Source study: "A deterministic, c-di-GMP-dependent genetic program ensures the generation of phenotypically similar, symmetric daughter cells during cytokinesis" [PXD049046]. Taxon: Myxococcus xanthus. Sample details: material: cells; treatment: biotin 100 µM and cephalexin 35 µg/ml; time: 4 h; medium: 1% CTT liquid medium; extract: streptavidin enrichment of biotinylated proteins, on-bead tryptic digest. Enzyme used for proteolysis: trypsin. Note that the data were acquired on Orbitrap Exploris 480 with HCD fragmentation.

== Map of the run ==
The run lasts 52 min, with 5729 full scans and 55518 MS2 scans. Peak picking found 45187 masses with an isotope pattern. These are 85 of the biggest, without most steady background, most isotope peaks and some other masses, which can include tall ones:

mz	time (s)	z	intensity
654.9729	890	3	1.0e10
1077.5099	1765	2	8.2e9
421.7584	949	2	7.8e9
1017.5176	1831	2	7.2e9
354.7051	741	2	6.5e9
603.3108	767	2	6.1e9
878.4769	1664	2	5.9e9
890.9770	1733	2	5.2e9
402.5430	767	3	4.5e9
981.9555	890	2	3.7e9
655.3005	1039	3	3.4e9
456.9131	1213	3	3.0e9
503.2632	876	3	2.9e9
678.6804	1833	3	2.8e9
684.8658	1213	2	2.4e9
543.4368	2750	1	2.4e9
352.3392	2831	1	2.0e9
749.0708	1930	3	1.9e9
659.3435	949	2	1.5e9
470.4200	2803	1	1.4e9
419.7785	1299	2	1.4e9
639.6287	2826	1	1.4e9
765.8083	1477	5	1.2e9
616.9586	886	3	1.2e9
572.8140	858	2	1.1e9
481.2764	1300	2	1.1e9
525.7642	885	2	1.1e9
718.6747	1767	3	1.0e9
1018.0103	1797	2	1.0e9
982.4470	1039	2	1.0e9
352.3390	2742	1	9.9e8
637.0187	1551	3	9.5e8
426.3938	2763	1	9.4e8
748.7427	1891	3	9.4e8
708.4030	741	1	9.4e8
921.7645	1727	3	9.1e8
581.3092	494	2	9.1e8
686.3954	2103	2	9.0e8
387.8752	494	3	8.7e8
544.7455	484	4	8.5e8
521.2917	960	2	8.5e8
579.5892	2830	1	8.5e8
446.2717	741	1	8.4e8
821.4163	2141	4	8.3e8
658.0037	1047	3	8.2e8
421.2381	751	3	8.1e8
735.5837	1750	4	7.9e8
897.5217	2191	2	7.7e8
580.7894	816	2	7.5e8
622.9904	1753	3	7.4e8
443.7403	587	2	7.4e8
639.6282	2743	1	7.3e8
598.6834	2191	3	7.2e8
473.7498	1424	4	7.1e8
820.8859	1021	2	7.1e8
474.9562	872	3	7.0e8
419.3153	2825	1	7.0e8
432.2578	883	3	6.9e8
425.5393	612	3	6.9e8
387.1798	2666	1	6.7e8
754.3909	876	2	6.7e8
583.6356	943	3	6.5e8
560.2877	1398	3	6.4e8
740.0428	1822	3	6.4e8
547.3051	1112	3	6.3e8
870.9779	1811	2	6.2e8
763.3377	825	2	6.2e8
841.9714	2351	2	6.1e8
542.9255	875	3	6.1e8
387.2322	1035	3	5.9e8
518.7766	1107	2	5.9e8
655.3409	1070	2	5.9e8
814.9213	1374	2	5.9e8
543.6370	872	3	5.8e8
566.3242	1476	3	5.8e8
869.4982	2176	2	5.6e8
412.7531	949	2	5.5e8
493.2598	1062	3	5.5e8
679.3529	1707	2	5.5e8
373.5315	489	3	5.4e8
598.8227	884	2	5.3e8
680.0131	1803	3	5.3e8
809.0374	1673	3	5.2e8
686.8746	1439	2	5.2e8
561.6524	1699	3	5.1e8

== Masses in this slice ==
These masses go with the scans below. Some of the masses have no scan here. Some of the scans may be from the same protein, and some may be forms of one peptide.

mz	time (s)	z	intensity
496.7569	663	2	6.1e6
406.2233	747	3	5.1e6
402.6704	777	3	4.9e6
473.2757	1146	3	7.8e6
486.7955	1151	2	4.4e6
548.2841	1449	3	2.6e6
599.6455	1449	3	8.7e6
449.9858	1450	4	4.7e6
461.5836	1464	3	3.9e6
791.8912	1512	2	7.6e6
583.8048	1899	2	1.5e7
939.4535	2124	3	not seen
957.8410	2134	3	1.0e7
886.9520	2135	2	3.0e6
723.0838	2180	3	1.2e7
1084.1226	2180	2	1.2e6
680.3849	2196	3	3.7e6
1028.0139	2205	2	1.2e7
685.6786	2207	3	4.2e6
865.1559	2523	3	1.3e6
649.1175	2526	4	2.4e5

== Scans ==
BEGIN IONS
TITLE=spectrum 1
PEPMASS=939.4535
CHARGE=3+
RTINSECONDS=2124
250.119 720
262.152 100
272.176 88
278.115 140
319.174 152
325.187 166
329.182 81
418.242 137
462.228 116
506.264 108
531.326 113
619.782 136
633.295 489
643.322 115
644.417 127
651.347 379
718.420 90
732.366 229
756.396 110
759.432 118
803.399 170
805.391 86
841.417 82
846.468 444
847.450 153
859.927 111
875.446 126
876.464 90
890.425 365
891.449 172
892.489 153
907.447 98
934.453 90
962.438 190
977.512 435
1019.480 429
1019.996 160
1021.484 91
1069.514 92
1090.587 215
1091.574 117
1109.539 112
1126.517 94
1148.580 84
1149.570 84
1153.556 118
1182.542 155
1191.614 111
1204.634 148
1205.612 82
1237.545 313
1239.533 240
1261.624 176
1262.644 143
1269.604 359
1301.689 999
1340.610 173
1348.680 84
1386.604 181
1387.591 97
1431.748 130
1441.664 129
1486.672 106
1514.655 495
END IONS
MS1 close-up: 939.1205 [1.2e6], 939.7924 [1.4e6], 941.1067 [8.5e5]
Peak labels: {"319.174": "y_3", "418.242": "y_4", "531.326": "y_5", "644.417": "y_6", "759.432": "y_7", "846.468": "y_8", "977.512": "y_9", "1090.587": "y_10", "1204.634": "y_11", "1301.689": "y_12", "651.347": "y_12(2+)", "1269.604": "y_22(2+)", "278.115": "b_2", "1239.533": "b_10", "1386.604": "b_11", "1514.655": "b_12", "250.119": "a_2", "325.187": "internal PNL"}
Best candidate: NYPDDRTVYDFQPNLMSDLLVSGR as its M+1 isotope 99%

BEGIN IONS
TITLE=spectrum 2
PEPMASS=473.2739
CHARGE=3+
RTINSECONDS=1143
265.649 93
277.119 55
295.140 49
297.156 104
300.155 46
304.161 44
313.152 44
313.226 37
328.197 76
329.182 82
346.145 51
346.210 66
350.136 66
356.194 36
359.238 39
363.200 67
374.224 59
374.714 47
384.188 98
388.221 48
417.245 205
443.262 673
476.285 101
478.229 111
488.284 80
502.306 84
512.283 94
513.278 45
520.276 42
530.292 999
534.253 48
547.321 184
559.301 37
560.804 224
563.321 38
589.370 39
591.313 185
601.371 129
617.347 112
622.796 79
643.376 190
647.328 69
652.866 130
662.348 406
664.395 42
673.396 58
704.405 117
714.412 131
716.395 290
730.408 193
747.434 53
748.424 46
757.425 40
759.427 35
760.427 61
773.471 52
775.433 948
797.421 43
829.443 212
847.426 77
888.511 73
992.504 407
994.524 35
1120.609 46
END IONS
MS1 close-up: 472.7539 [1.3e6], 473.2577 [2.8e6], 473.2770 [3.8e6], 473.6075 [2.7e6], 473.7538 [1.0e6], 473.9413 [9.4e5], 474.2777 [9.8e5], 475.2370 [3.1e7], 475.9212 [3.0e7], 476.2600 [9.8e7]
Peak labels: {"346.210": "y_3", "443.262": "y_4", "530.292": "y_5", "265.649": "y_5(2+)", "643.376": "y_6", "714.412": "y_7", "829.443": "y_8", "992.504": "y_9", "1120.609": "y_10", "560.804": "y_10(2+)", "617.347": "y_11(2+)", "652.866": "y_12(2+)", "589.370": "b_5", "704.405": "b_6", "775.433": "b_7", "388.221": "b_7(2+)", "888.511": "b_8", "488.284": "b_9(2+)", "328.197": "y_3-H2O", "329.182": "y_3-NH3", "512.283": "y_5-H2O", "757.425": "b_7-H2O", "747.434": "a_7", "295.140": "internal SPQ-H2O", "297.156": "internal PQA", "300.155": "internal DAI", "313.152": "internal SPQ", "313.226": "internal ALK", "350.136": "internal YDA", "384.188": "internal SPQA", "476.285": "internal ALKY", "478.229": "internal KYDA", "520.276": "internal LKYD"}
Best candidate: LALKYDAISPQAK 99%

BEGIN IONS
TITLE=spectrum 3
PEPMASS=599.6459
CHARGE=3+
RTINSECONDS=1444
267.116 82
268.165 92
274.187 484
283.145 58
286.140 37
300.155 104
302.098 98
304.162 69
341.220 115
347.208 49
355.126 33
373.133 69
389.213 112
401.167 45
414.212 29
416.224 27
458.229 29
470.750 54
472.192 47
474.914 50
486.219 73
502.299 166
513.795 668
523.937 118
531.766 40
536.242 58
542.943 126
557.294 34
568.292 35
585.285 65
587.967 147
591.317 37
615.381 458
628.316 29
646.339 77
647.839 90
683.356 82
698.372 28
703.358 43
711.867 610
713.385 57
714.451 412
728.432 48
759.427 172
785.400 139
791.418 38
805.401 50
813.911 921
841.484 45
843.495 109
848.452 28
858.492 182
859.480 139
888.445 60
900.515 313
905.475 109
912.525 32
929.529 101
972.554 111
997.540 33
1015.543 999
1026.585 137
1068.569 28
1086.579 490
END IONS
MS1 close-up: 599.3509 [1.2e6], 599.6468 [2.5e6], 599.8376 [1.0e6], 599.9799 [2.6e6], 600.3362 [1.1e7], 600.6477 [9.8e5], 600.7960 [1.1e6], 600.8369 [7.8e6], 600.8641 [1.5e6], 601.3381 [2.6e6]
Peak labels: {"304.162": "y_2", "414.212": "y_6(2+)", "470.750": "y_7(2+)", "647.839": "y_8(2+)", "683.356": "y_9(2+)", "711.867": "y_10(2+)", "785.400": "y_11(2+)", "523.937": "y_11(3+)", "813.911": "y_12(2+)", "542.943": "y_12(3+)", "703.358": "y_10-NH3(2+)", "805.401": "y_12-NH3(2+)"}
Best candidate: GLGFGAK[Biotin]ITHREER 90%

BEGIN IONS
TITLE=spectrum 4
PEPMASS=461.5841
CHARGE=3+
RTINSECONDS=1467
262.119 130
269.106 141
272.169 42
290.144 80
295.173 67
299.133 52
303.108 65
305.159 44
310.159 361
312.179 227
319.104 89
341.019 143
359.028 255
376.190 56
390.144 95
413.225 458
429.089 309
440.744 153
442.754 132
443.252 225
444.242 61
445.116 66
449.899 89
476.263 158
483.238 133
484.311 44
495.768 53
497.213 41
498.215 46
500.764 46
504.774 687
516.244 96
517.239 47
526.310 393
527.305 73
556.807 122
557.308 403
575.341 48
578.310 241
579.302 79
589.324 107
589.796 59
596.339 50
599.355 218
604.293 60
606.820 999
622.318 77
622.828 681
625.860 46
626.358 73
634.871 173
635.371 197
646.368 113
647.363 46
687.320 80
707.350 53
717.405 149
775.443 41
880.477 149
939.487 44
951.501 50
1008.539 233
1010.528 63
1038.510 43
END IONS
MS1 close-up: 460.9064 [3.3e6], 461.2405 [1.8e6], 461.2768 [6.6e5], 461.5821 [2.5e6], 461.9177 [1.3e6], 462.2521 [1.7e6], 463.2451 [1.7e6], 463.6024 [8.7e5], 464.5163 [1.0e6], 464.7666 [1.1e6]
Against scan 3, the neutral mass is about 414.19 Da lighter. Shifted by that mass, divided by the ion's charge: scan 3's y_8(2+) to 440.744 (y_5(2+) here), y_9(2+) to 476.263 (y_6(2+) here), y_10(2+) to 504.774 (y_7(2+) here), y_11(2+) to 578.310 (y_8(2+) here), y_12(2+) to 606.820 (y_9(2+) here).
Peak labels: {"312.179": "y_2", "413.225": "y_3", "526.310": "y_4", "880.477": "y_5", "440.744": "y_5(2+)", "476.263": "y_6(2+)", "1008.539": "y_7", "504.774": "y_7(2+)", "578.310": "y_8(2+)", "606.820": "y_9(2+)", "495.768": "y_7-H2O(2+)", "262.119": "internal GFG", "483.238": "internal GAK[Biotin]"}
Best candidate: GLGFGAK[Biotin]ITHR 90%

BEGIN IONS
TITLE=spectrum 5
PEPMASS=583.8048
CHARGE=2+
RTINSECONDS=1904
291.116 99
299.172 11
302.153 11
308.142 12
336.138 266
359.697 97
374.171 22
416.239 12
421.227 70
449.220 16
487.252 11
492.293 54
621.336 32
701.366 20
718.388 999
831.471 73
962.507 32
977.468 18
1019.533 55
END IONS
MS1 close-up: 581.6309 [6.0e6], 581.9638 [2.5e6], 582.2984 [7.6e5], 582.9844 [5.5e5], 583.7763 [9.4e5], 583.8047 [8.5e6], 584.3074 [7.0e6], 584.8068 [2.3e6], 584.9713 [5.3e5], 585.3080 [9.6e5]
Peak labels: {"492.293": "y_4", "621.336": "y_5", "718.388": "y_6", "359.697": "y_6(2+)", "831.471": "y_7", "416.239": "y_7(2+)", "962.507": "y_8", "1019.533": "y_9", "336.138": "b_3", "449.220": "b_4", "701.366": "y_6-NH3", "308.142": "a_3", "421.227": "a_4", "302.153": "internal GMI", "374.171": "internal PEF", "487.252": "internal IPEF"}
Best candidate: FGMIPEFIGR 99%

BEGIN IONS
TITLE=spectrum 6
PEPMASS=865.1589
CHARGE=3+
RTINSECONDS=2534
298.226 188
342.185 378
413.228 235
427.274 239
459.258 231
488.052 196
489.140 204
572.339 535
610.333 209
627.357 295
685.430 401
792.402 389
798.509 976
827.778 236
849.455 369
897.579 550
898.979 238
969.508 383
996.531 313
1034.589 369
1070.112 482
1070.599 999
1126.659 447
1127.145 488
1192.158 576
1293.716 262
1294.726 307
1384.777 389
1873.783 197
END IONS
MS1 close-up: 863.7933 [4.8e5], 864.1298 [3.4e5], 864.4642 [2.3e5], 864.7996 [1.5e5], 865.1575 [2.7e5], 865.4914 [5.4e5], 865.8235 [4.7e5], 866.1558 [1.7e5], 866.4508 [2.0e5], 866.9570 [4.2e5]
Peak labels: {"459.258": "y_4", "572.339": "y_5", "685.430": "y_6", "798.509": "y_7", "897.579": "y_8", "1034.589": "y_18(2+)", "1070.112": "y_19(2+)", "1126.659": "y_20(2+)", "1192.158": "y_21(2+)", "342.185": "b_3", "627.357": "b_6", "969.508": "b_9", "792.402": "b_14(2+)"}
Best candidate: LPMIATLNDLKEEDLVIILSQPK 99%

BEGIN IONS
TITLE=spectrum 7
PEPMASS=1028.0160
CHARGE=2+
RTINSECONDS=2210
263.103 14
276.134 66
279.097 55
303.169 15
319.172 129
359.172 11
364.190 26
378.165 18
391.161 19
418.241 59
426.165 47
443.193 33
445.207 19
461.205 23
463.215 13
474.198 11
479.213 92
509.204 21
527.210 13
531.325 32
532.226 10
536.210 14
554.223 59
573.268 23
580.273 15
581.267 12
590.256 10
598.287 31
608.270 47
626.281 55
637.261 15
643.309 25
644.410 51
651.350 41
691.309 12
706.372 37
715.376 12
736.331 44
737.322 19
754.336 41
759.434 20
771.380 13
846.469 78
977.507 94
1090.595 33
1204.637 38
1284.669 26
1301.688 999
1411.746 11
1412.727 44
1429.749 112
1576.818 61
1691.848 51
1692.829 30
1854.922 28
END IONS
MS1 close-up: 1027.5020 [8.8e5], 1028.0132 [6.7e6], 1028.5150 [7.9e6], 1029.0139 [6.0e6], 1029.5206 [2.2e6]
Peak labels: {"319.172": "y_3", "418.241": "y_4", "531.325": "y_5", "644.410": "y_6", "759.434": "y_7", "846.469": "y_8", "977.507": "y_9", "1090.595": "y_10", "1204.637": "y_11", "1301.688": "y_12", "651.350": "y_12(2+)", "1429.749": "y_13", "715.376": "y_13(2+)", "1576.818": "y_14", "1691.848": "y_15", "1854.922": "y_16", "364.190": "b_3", "479.213": "b_4", "626.281": "b_5", "754.336": "b_6", "1284.669": "y_12-NH3", "1411.746": "y_13-H2O", "1412.727": "y_13-NH3", "706.372": "y_13-H2O(2+)", "461.205": "b_4-H2O", "608.270": "b_5-H2O", "736.331": "b_6-H2O", "737.322": "b_6-NH3", "598.287": "a_5", "263.103": "internal DF", "276.134": "internal FQ", "279.097": "internal YD", "378.165": "internal VYD", "391.161": "internal DFQ", "426.165": "internal YDF", "554.223": "internal YDFQ"}
Best candidate: TVYDFQPNLMSDLLVSGR 99%

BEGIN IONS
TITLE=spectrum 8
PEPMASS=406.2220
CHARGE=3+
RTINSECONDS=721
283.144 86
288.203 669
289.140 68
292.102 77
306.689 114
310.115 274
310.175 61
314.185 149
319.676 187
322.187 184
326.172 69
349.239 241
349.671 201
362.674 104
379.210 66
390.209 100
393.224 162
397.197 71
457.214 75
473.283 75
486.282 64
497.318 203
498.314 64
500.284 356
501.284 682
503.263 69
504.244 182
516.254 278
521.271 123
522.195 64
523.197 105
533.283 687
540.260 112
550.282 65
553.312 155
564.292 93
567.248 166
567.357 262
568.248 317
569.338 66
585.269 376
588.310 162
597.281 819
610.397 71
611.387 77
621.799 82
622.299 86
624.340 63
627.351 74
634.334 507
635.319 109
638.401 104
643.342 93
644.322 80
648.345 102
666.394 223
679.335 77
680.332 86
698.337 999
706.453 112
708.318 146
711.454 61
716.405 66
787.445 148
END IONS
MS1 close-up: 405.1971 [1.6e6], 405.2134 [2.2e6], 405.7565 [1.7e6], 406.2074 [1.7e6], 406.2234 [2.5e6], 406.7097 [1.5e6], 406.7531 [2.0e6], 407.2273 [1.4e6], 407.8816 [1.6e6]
Peak labels: {"473.283": "y_4", "588.310": "y_5", "716.405": "y_6", "787.445": "y_7", "486.282": "y_9(2+)"}
Best candidate: MNAIAKDQIGR 90%

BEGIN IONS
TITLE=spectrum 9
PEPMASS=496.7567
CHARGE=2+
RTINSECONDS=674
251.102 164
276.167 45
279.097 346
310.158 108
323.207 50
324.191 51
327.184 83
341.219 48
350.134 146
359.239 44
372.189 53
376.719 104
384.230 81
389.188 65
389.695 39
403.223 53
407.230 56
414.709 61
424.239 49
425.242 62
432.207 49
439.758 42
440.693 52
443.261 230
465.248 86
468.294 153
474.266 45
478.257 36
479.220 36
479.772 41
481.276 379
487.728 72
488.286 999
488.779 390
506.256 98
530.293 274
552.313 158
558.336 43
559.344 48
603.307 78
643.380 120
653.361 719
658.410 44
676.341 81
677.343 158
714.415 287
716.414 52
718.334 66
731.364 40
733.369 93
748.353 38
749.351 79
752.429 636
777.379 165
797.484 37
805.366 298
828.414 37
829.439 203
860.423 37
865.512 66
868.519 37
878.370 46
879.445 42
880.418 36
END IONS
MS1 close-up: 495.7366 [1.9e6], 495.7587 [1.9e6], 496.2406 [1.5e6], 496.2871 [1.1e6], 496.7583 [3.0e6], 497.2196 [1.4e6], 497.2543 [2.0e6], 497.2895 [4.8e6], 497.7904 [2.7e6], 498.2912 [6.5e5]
Relative to scan 2, the neutral mass is about 425.30 Da lighter. Recurring here: scan 2's y_4, y_5, y_6, y_7 and y_8. Shifted by that mass: that scan's b_6 to 279.097 (b_2 here), b_7 to 350.134 (b_3 here).
Peak labels: {"443.261": "y_4", "530.293": "y_5", "643.380": "y_6", "714.415": "y_7", "829.439": "y_8", "279.097": "b_2", "350.134": "b_3", "251.102": "a_2"}
Best candidate: YDAISPQAK 99%

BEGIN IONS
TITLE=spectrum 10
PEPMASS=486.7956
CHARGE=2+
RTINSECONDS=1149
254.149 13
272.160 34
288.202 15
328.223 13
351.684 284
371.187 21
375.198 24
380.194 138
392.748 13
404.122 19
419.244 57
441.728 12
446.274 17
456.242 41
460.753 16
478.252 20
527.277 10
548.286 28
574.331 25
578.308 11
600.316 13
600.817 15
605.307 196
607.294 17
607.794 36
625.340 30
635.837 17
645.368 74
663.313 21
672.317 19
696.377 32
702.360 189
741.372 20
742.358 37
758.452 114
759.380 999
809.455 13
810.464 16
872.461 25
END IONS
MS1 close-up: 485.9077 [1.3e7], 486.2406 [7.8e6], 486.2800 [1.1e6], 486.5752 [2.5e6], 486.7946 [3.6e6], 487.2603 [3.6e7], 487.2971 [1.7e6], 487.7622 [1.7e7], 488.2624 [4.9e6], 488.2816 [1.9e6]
Peak labels: {"446.274": "y_4", "574.331": "y_5", "645.368": "y_6", "758.452": "y_7", "328.223": "b_3"}
Best candidate: TLLAQSLAR 90%
Probable co-eluting peptide: TLGPGEMLR (2+), giving b_3 272.160, y_2 288.202, y_3 419.244, y_4 548.286, y_5 605.307, y_6 702.360, y_7 759.380, y_8 872.461

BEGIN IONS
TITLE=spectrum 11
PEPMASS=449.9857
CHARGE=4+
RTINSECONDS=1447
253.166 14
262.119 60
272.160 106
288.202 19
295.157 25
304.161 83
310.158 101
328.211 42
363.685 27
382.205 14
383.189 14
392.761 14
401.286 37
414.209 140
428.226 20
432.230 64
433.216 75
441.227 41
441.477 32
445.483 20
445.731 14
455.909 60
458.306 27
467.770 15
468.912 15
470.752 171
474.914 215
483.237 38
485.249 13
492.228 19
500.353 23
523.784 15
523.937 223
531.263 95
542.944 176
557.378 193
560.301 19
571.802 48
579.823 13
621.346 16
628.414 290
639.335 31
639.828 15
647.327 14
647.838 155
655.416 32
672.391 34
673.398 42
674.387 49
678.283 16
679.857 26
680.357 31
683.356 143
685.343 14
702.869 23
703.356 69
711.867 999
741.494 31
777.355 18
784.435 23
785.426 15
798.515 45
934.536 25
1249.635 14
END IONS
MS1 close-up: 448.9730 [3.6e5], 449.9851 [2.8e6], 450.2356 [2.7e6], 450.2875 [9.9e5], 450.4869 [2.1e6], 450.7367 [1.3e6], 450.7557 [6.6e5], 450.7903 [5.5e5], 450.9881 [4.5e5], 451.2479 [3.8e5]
Same neutral mass as scan 3, at another charge and at about the same time. Shared peaks include that scan's y_2, y_6(2+), y_7(2+), y_8(2+), y_9(2+), y_10(2+), y_11(3+) and y_12(3+).
Peak labels: {"304.161": "y_2", "295.157": "y_4(2+)", "363.685": "y_5(2+)", "414.209": "y_6(2+)", "470.752": "y_7(2+)", "647.838": "y_8(2+)", "683.356": "y_9(2+)", "455.909": "y_9(3+)", "711.867": "y_10(2+)", "474.914": "y_10(3+)", "523.937": "y_11(3+)", "542.944": "y_12(3+)", "703.356": "y_10-NH3(2+)", "485.249": "b_6-H2O", "445.483": "precursor-H2O(4+)", "445.731": "precursor-NH3(4+)", "262.119": "internal GFG", "483.237": "internal GAK[Biotin]"}
Best candidate: GLGFGAK[Biotin]ITHREER 90%

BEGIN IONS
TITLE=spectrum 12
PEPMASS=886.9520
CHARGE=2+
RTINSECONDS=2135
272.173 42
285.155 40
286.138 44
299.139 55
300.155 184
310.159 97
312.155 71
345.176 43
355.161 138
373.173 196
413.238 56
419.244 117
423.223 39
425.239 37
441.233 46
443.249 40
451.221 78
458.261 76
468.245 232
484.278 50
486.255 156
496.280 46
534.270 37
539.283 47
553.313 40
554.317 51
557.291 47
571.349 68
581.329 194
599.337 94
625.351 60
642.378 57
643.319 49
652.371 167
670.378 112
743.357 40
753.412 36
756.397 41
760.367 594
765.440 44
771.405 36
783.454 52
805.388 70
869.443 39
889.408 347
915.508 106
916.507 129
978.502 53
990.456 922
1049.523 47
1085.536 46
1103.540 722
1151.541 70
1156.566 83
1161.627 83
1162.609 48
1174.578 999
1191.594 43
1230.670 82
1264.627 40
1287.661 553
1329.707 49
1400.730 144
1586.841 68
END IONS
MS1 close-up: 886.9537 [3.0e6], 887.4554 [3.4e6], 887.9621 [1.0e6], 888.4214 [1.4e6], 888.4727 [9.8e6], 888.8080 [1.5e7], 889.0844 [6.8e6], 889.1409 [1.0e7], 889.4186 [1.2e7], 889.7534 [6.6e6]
Peak labels: {"419.244": "y_3", "534.270": "y_4", "760.367": "y_6", "889.408": "y_7", "990.456": "y_8", "1103.540": "y_9", "1174.578": "y_10", "1287.661": "y_11", "373.173": "b_4", "486.255": "b_5", "599.337": "b_6", "670.378": "b_7", "783.454": "b_8", "1085.536": "y_9-H2O", "1156.566": "y_10-H2O", "756.397": "y_13-H2O(2+)", "355.161": "b_4-H2O", "468.245": "b_5-H2O", "581.329": "b_6-H2O", "652.371": "b_7-H2O", "345.176": "a_4", "458.261": "a_5", "571.349": "a_6", "642.378": "a_7", "286.138": "internal VGE", "300.155": "internal GEL", "413.238": "internal GELL", "441.233": "internal LTEP"}
Best candidate: SVGELLALTEPEDLMR 90%

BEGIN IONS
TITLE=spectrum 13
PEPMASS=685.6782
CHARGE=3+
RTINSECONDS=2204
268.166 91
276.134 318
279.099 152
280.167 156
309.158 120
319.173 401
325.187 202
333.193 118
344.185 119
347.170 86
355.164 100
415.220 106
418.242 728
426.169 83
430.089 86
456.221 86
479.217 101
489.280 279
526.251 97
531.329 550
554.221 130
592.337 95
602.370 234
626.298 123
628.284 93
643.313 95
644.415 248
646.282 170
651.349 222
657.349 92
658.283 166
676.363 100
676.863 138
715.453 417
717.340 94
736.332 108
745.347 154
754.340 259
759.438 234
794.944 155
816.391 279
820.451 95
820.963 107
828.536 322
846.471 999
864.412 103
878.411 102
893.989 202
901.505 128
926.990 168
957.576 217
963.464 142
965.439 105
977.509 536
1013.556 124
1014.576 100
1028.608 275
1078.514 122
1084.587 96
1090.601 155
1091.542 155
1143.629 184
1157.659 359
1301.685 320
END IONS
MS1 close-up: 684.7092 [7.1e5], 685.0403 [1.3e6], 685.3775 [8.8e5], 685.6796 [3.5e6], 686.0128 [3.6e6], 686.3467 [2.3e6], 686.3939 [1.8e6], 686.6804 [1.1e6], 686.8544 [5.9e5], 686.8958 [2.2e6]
The same neutral mass as scan 7, in a different charge state and at about the same time. Shared peaks include scan 7's y_5, y_6, y_7, y_8, y_9, y_10, y_12 and y_12(2+).
Peak labels: {"319.173": "y_3", "418.242": "y_4", "531.329": "y_5", "644.415": "y_6", "759.438": "y_7", "846.471": "y_8", "977.509": "y_9", "1090.601": "y_10", "1301.685": "y_12", "651.349": "y_12(2+)", "479.217": "b_4", "754.340": "b_6", "965.439": "b_8", "1078.514": "b_9", "415.220": "y_8-NH3(2+)", "736.332": "b_6-H2O", "276.134": "internal FQ", "279.099": "internal YD", "325.187": "internal PNL", "426.169": "internal YDF"}
Best candidate: TVYDFQPNLMSDLLVSGR 99%
Probable co-eluting peptide: TLEAEILLSAVGR (2+), giving b_3 344.185, y_5 489.280, b_6 657.349, y_7 715.453, y_8 828.536, y_9 957.576, y_10 1028.608, y_11 1157.659

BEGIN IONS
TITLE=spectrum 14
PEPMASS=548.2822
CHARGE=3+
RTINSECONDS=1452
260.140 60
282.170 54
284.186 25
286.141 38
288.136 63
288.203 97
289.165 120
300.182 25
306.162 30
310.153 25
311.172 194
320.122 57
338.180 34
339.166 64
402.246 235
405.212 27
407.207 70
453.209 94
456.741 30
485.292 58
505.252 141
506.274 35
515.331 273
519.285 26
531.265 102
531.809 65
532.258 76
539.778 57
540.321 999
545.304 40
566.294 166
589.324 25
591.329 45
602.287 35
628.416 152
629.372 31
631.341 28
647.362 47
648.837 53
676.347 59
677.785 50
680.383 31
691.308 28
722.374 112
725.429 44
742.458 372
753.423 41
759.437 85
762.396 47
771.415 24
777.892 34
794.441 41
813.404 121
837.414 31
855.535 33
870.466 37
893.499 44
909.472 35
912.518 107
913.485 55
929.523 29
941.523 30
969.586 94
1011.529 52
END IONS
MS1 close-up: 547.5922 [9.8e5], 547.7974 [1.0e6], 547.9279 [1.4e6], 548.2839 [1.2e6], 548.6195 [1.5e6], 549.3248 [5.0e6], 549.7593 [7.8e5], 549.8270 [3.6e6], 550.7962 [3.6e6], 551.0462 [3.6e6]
Peak labels: {"288.203": "y_2", "676.347": "y_5", "813.404": "y_6", "407.207": "y_6(2+)", "456.741": "y_7(2+)", "1011.529": "y_8", "506.274": "y_8(2+)", "591.329": "y_10(2+)", "648.837": "y_11(2+)", "722.374": "y_12(2+)", "777.892": "y_13-NH3(2+)"}
Best candidate: AQFDGLVVHC[Carbamidomethyl]EVLR 90%

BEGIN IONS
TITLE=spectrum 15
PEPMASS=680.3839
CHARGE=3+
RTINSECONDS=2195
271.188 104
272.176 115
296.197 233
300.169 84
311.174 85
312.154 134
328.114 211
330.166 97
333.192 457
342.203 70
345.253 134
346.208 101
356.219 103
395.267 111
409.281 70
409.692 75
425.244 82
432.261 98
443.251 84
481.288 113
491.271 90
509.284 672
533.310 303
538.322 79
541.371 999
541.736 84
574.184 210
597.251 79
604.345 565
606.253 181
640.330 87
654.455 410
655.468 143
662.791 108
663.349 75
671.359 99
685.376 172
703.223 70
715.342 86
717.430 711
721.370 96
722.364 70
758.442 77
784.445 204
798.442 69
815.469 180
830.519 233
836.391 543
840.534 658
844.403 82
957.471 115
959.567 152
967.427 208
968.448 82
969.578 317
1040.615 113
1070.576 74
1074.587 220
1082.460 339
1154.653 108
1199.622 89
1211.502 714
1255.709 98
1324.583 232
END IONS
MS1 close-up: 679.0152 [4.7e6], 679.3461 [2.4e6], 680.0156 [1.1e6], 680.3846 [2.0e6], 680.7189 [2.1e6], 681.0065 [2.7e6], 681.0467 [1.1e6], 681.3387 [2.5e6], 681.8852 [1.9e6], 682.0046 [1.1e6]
Peak labels: {"345.253": "y_3", "541.371": "y_5", "271.188": "y_5(2+)", "654.455": "y_6", "840.534": "y_7", "969.578": "y_8", "1040.615": "y_9", "1154.653": "y_10", "1255.709": "y_11", "356.219": "b_3", "443.251": "b_4", "685.376": "b_6", "784.445": "b_7", "1070.576": "b_10", "1199.622": "b_11", "425.244": "b_4-H2O", "538.322": "b_5-H2O", "296.197": "internal PVV", "312.154": "internal IES-H2O", "330.166": "internal IES", "342.203": "internal LEV", "395.267": "internal PVVV", "409.281": "internal LPVV"}
Best candidate: LIESLEVTNAEWLPVVVK 99%
Probable co-eluting peptide: RGPPTPDDMDELLATVWK (3+), giving y_2 333.192, y_3 432.261, b_5 509.284, y_4 533.310, y_5 604.345, y_6 717.430, y_7 830.519, b_8 836.391, b_9 967.427, y_9 1074.587, b_10 1082.460, b_11 1211.502, b_12 1324.583

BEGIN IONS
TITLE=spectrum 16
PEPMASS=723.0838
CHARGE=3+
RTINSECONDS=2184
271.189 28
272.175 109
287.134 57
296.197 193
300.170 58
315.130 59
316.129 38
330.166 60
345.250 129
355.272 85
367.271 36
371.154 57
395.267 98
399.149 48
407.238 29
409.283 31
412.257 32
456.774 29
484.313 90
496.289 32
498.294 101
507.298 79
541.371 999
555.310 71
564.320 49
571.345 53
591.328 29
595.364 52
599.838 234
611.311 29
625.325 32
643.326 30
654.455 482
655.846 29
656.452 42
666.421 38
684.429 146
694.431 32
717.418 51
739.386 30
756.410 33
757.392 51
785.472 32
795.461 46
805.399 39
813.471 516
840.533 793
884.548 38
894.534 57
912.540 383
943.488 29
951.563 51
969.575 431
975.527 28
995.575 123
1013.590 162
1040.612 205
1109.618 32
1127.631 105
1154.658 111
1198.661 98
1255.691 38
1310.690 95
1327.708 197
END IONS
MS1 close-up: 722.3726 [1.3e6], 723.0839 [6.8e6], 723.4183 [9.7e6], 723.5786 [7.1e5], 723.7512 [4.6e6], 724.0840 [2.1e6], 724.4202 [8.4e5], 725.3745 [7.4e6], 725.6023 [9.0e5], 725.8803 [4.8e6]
Relative to scan 15, this peptide measures about 128.10 Da heavier. The peaks in common include scan 15's y_3, y_5, y_5(2+), y_6, y_7, y_8, y_9 and y_10. Shifted by that mass: that scan's b_3 to 484.313 (b_4 here), b_4 to 571.345 (b_5 here), b_6 to 813.471 (b_7 here), b_7 to 912.540 (b_8 here), b_10 to 1198.661 (b_11 here).
Peak labels: {"345.250": "y_3", "541.371": "y_5", "271.189": "y_5(2+)", "654.455": "y_6", "840.533": "y_7", "969.575": "y_8", "1040.612": "y_9", "1154.658": "y_10", "355.272": "b_3", "484.313": "b_4", "571.345": "b_5", "684.429": "b_6", "813.471": "b_7", "407.238": "b_7(2+)", "912.540": "b_8", "456.774": "b_8(2+)", "1013.590": "b_9", "507.298": "b_9(2+)", "1127.631": "b_10", "564.320": "b_10(2+)", "1198.661": "b_11", "599.838": "b_11(2+)", "1327.708": "b_12", "757.392": "b_13(2+)", "412.257": "y_7-NH3(2+)", "951.563": "y_8-H2O", "666.421": "b_6-H2O", "795.461": "b_7-H2O", "894.534": "b_8-H2O", "995.575": "b_9-H2O", "498.294": "b_9-H2O(2+)", "1109.618": "b_10-H2O", "555.310": "b_10-H2O(2+)", "591.328": "b_11-NH3(2+)", "1310.690": "b_12-NH3", "655.846": "b_12-NH3(2+)", "785.472": "a_7", "884.548": "a_8", "272.175": "internal WL-CO", "287.134": "internal TNA", "296.197": "internal PVV", "300.170": "internal WL", "315.130": "internal NAE", "316.129": "internal EW", "330.166": "internal IES", "395.267": "internal PVVV", "409.283": "internal LPVV", "496.289": "internal WLPV"}
Best candidate: KLIESLEVTNAEWLPVVVK 99%

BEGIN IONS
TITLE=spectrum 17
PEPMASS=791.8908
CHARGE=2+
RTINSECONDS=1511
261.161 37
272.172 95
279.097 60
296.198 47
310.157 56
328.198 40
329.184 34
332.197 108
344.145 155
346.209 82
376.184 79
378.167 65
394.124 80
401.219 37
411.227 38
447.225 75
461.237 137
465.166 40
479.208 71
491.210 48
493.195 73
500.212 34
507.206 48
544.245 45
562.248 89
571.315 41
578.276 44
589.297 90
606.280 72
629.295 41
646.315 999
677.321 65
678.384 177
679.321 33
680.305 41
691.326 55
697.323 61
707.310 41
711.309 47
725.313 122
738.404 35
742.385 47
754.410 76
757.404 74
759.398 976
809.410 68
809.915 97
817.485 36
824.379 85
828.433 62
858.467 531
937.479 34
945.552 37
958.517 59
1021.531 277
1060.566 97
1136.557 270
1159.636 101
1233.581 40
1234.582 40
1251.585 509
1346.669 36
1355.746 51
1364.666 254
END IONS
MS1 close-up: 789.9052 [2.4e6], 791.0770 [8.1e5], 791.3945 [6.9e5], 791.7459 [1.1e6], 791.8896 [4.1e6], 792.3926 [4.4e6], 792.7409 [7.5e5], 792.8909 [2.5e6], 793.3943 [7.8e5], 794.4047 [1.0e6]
Peak labels: {"346.209": "y_3", "461.237": "y_4", "589.297": "y_5", "646.315": "y_6", "759.398": "y_7", "858.467": "y_8", "1021.531": "y_9", "1136.557": "y_10", "1251.585": "y_11", "1364.666": "y_12", "332.197": "b_3", "447.225": "b_4", "562.248": "b_5", "725.313": "b_6", "824.379": "b_7", "328.198": "y_3-H2O", "329.184": "y_3-NH3", "629.295": "y_6-NH3", "1233.581": "y_11-H2O", "1346.669": "y_12-H2O", "544.245": "b_5-H2O", "707.310": "b_6-H2O", "697.323": "a_6", "261.161": "internal FL", "279.097": "internal DY", "344.145": "internal LDD", "376.184": "internal FLD", "378.167": "internal DYV", "394.124": "internal DDY", "491.210": "internal FLDD", "493.195": "internal DDYV", "507.206": "internal LDDY", "1234.582": "y_11-H2O iso1"}
Best candidate: AFLDDYVIGQDQAK 99%

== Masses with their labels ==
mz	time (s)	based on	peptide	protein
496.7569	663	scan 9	YDAISPQAK	Immunity MXAN-0049 protein domain-containing protein (Q1DG94)
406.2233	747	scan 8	MNAIAKDQIGR	Immunity MXAN-0049 protein domain-containing protein (Q1DG94)
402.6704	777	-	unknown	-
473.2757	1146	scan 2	LALKYDAISPQAK	Immunity MXAN-0049 protein domain-containing protein (Q1DG94)
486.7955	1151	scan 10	TLLAQSLAR	clpX
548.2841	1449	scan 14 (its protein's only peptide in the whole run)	AQFDGLVVHC[Carbamidomethyl]EVLR	Activator of Hsp90 ATPase homologue 1/2-like C-terminal domain-containing protein (Q1CVG8) (rests on one peptide)
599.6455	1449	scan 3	GLGFGAK[Biotin]ITHREER	clpX
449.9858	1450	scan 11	GLGFGAK[Biotin]ITHREER	clpX
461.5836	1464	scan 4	GLGFGAK[Biotin]ITHR	clpX
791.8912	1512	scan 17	AFLDDYVIGQDQAK	clpX
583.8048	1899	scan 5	FGMIPEFIGR	clpX
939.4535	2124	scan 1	NYPDDRTVYDFQPNLMSDLLVSGR as its M+1 isotope	Immunity MXAN-0049 protein domain-containing protein (Q1DG94)
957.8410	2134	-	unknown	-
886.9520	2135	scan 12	SVGELLALTEPEDLMR	clpX
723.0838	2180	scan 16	KLIESLEVTNAEWLPVVVK	Immunity MXAN-0049 protein domain-containing protein (Q1DG94)
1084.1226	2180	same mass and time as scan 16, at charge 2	KLIESLEVTNAEWLPVVVK	Immunity MXAN-0049 protein domain-containing protein (Q1DG94)
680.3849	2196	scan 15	LIESLEVTNAEWLPVVVK	Immunity MXAN-0049 protein domain-containing protein (Q1DG94)
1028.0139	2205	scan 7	TVYDFQPNLMSDLLVSGR	Immunity MXAN-0049 protein domain-containing protein (Q1DG94)
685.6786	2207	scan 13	TVYDFQPNLMSDLLVSGR	Immunity MXAN-0049 protein domain-containing protein (Q1DG94)
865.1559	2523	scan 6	LPMIATLNDLKEEDLVIILSQPK	clpX
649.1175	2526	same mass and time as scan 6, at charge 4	LPMIATLNDLKEEDLVIILSQPK	clpX

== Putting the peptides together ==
- Scans 1, 2, 7, 8, 9, 13, 15 and 16: 7 peptides of Immunity MXAN-0049 protein domain-containing protein (MXAN_0046, Q1DG94). These scans cover residues 68-91, 94-112, 144-154 and 158-170 of its 212 residues.
- Scans 3, 4, 5, 6, 10, 11, 12 and 17: 7 peptides of ATP-dependent Clp protease ATP-binding subunit ClpX (clpX, A0AAE6G8E1). These scans cover residues 67-80, 133-141 and 273-335 of its 425 residues.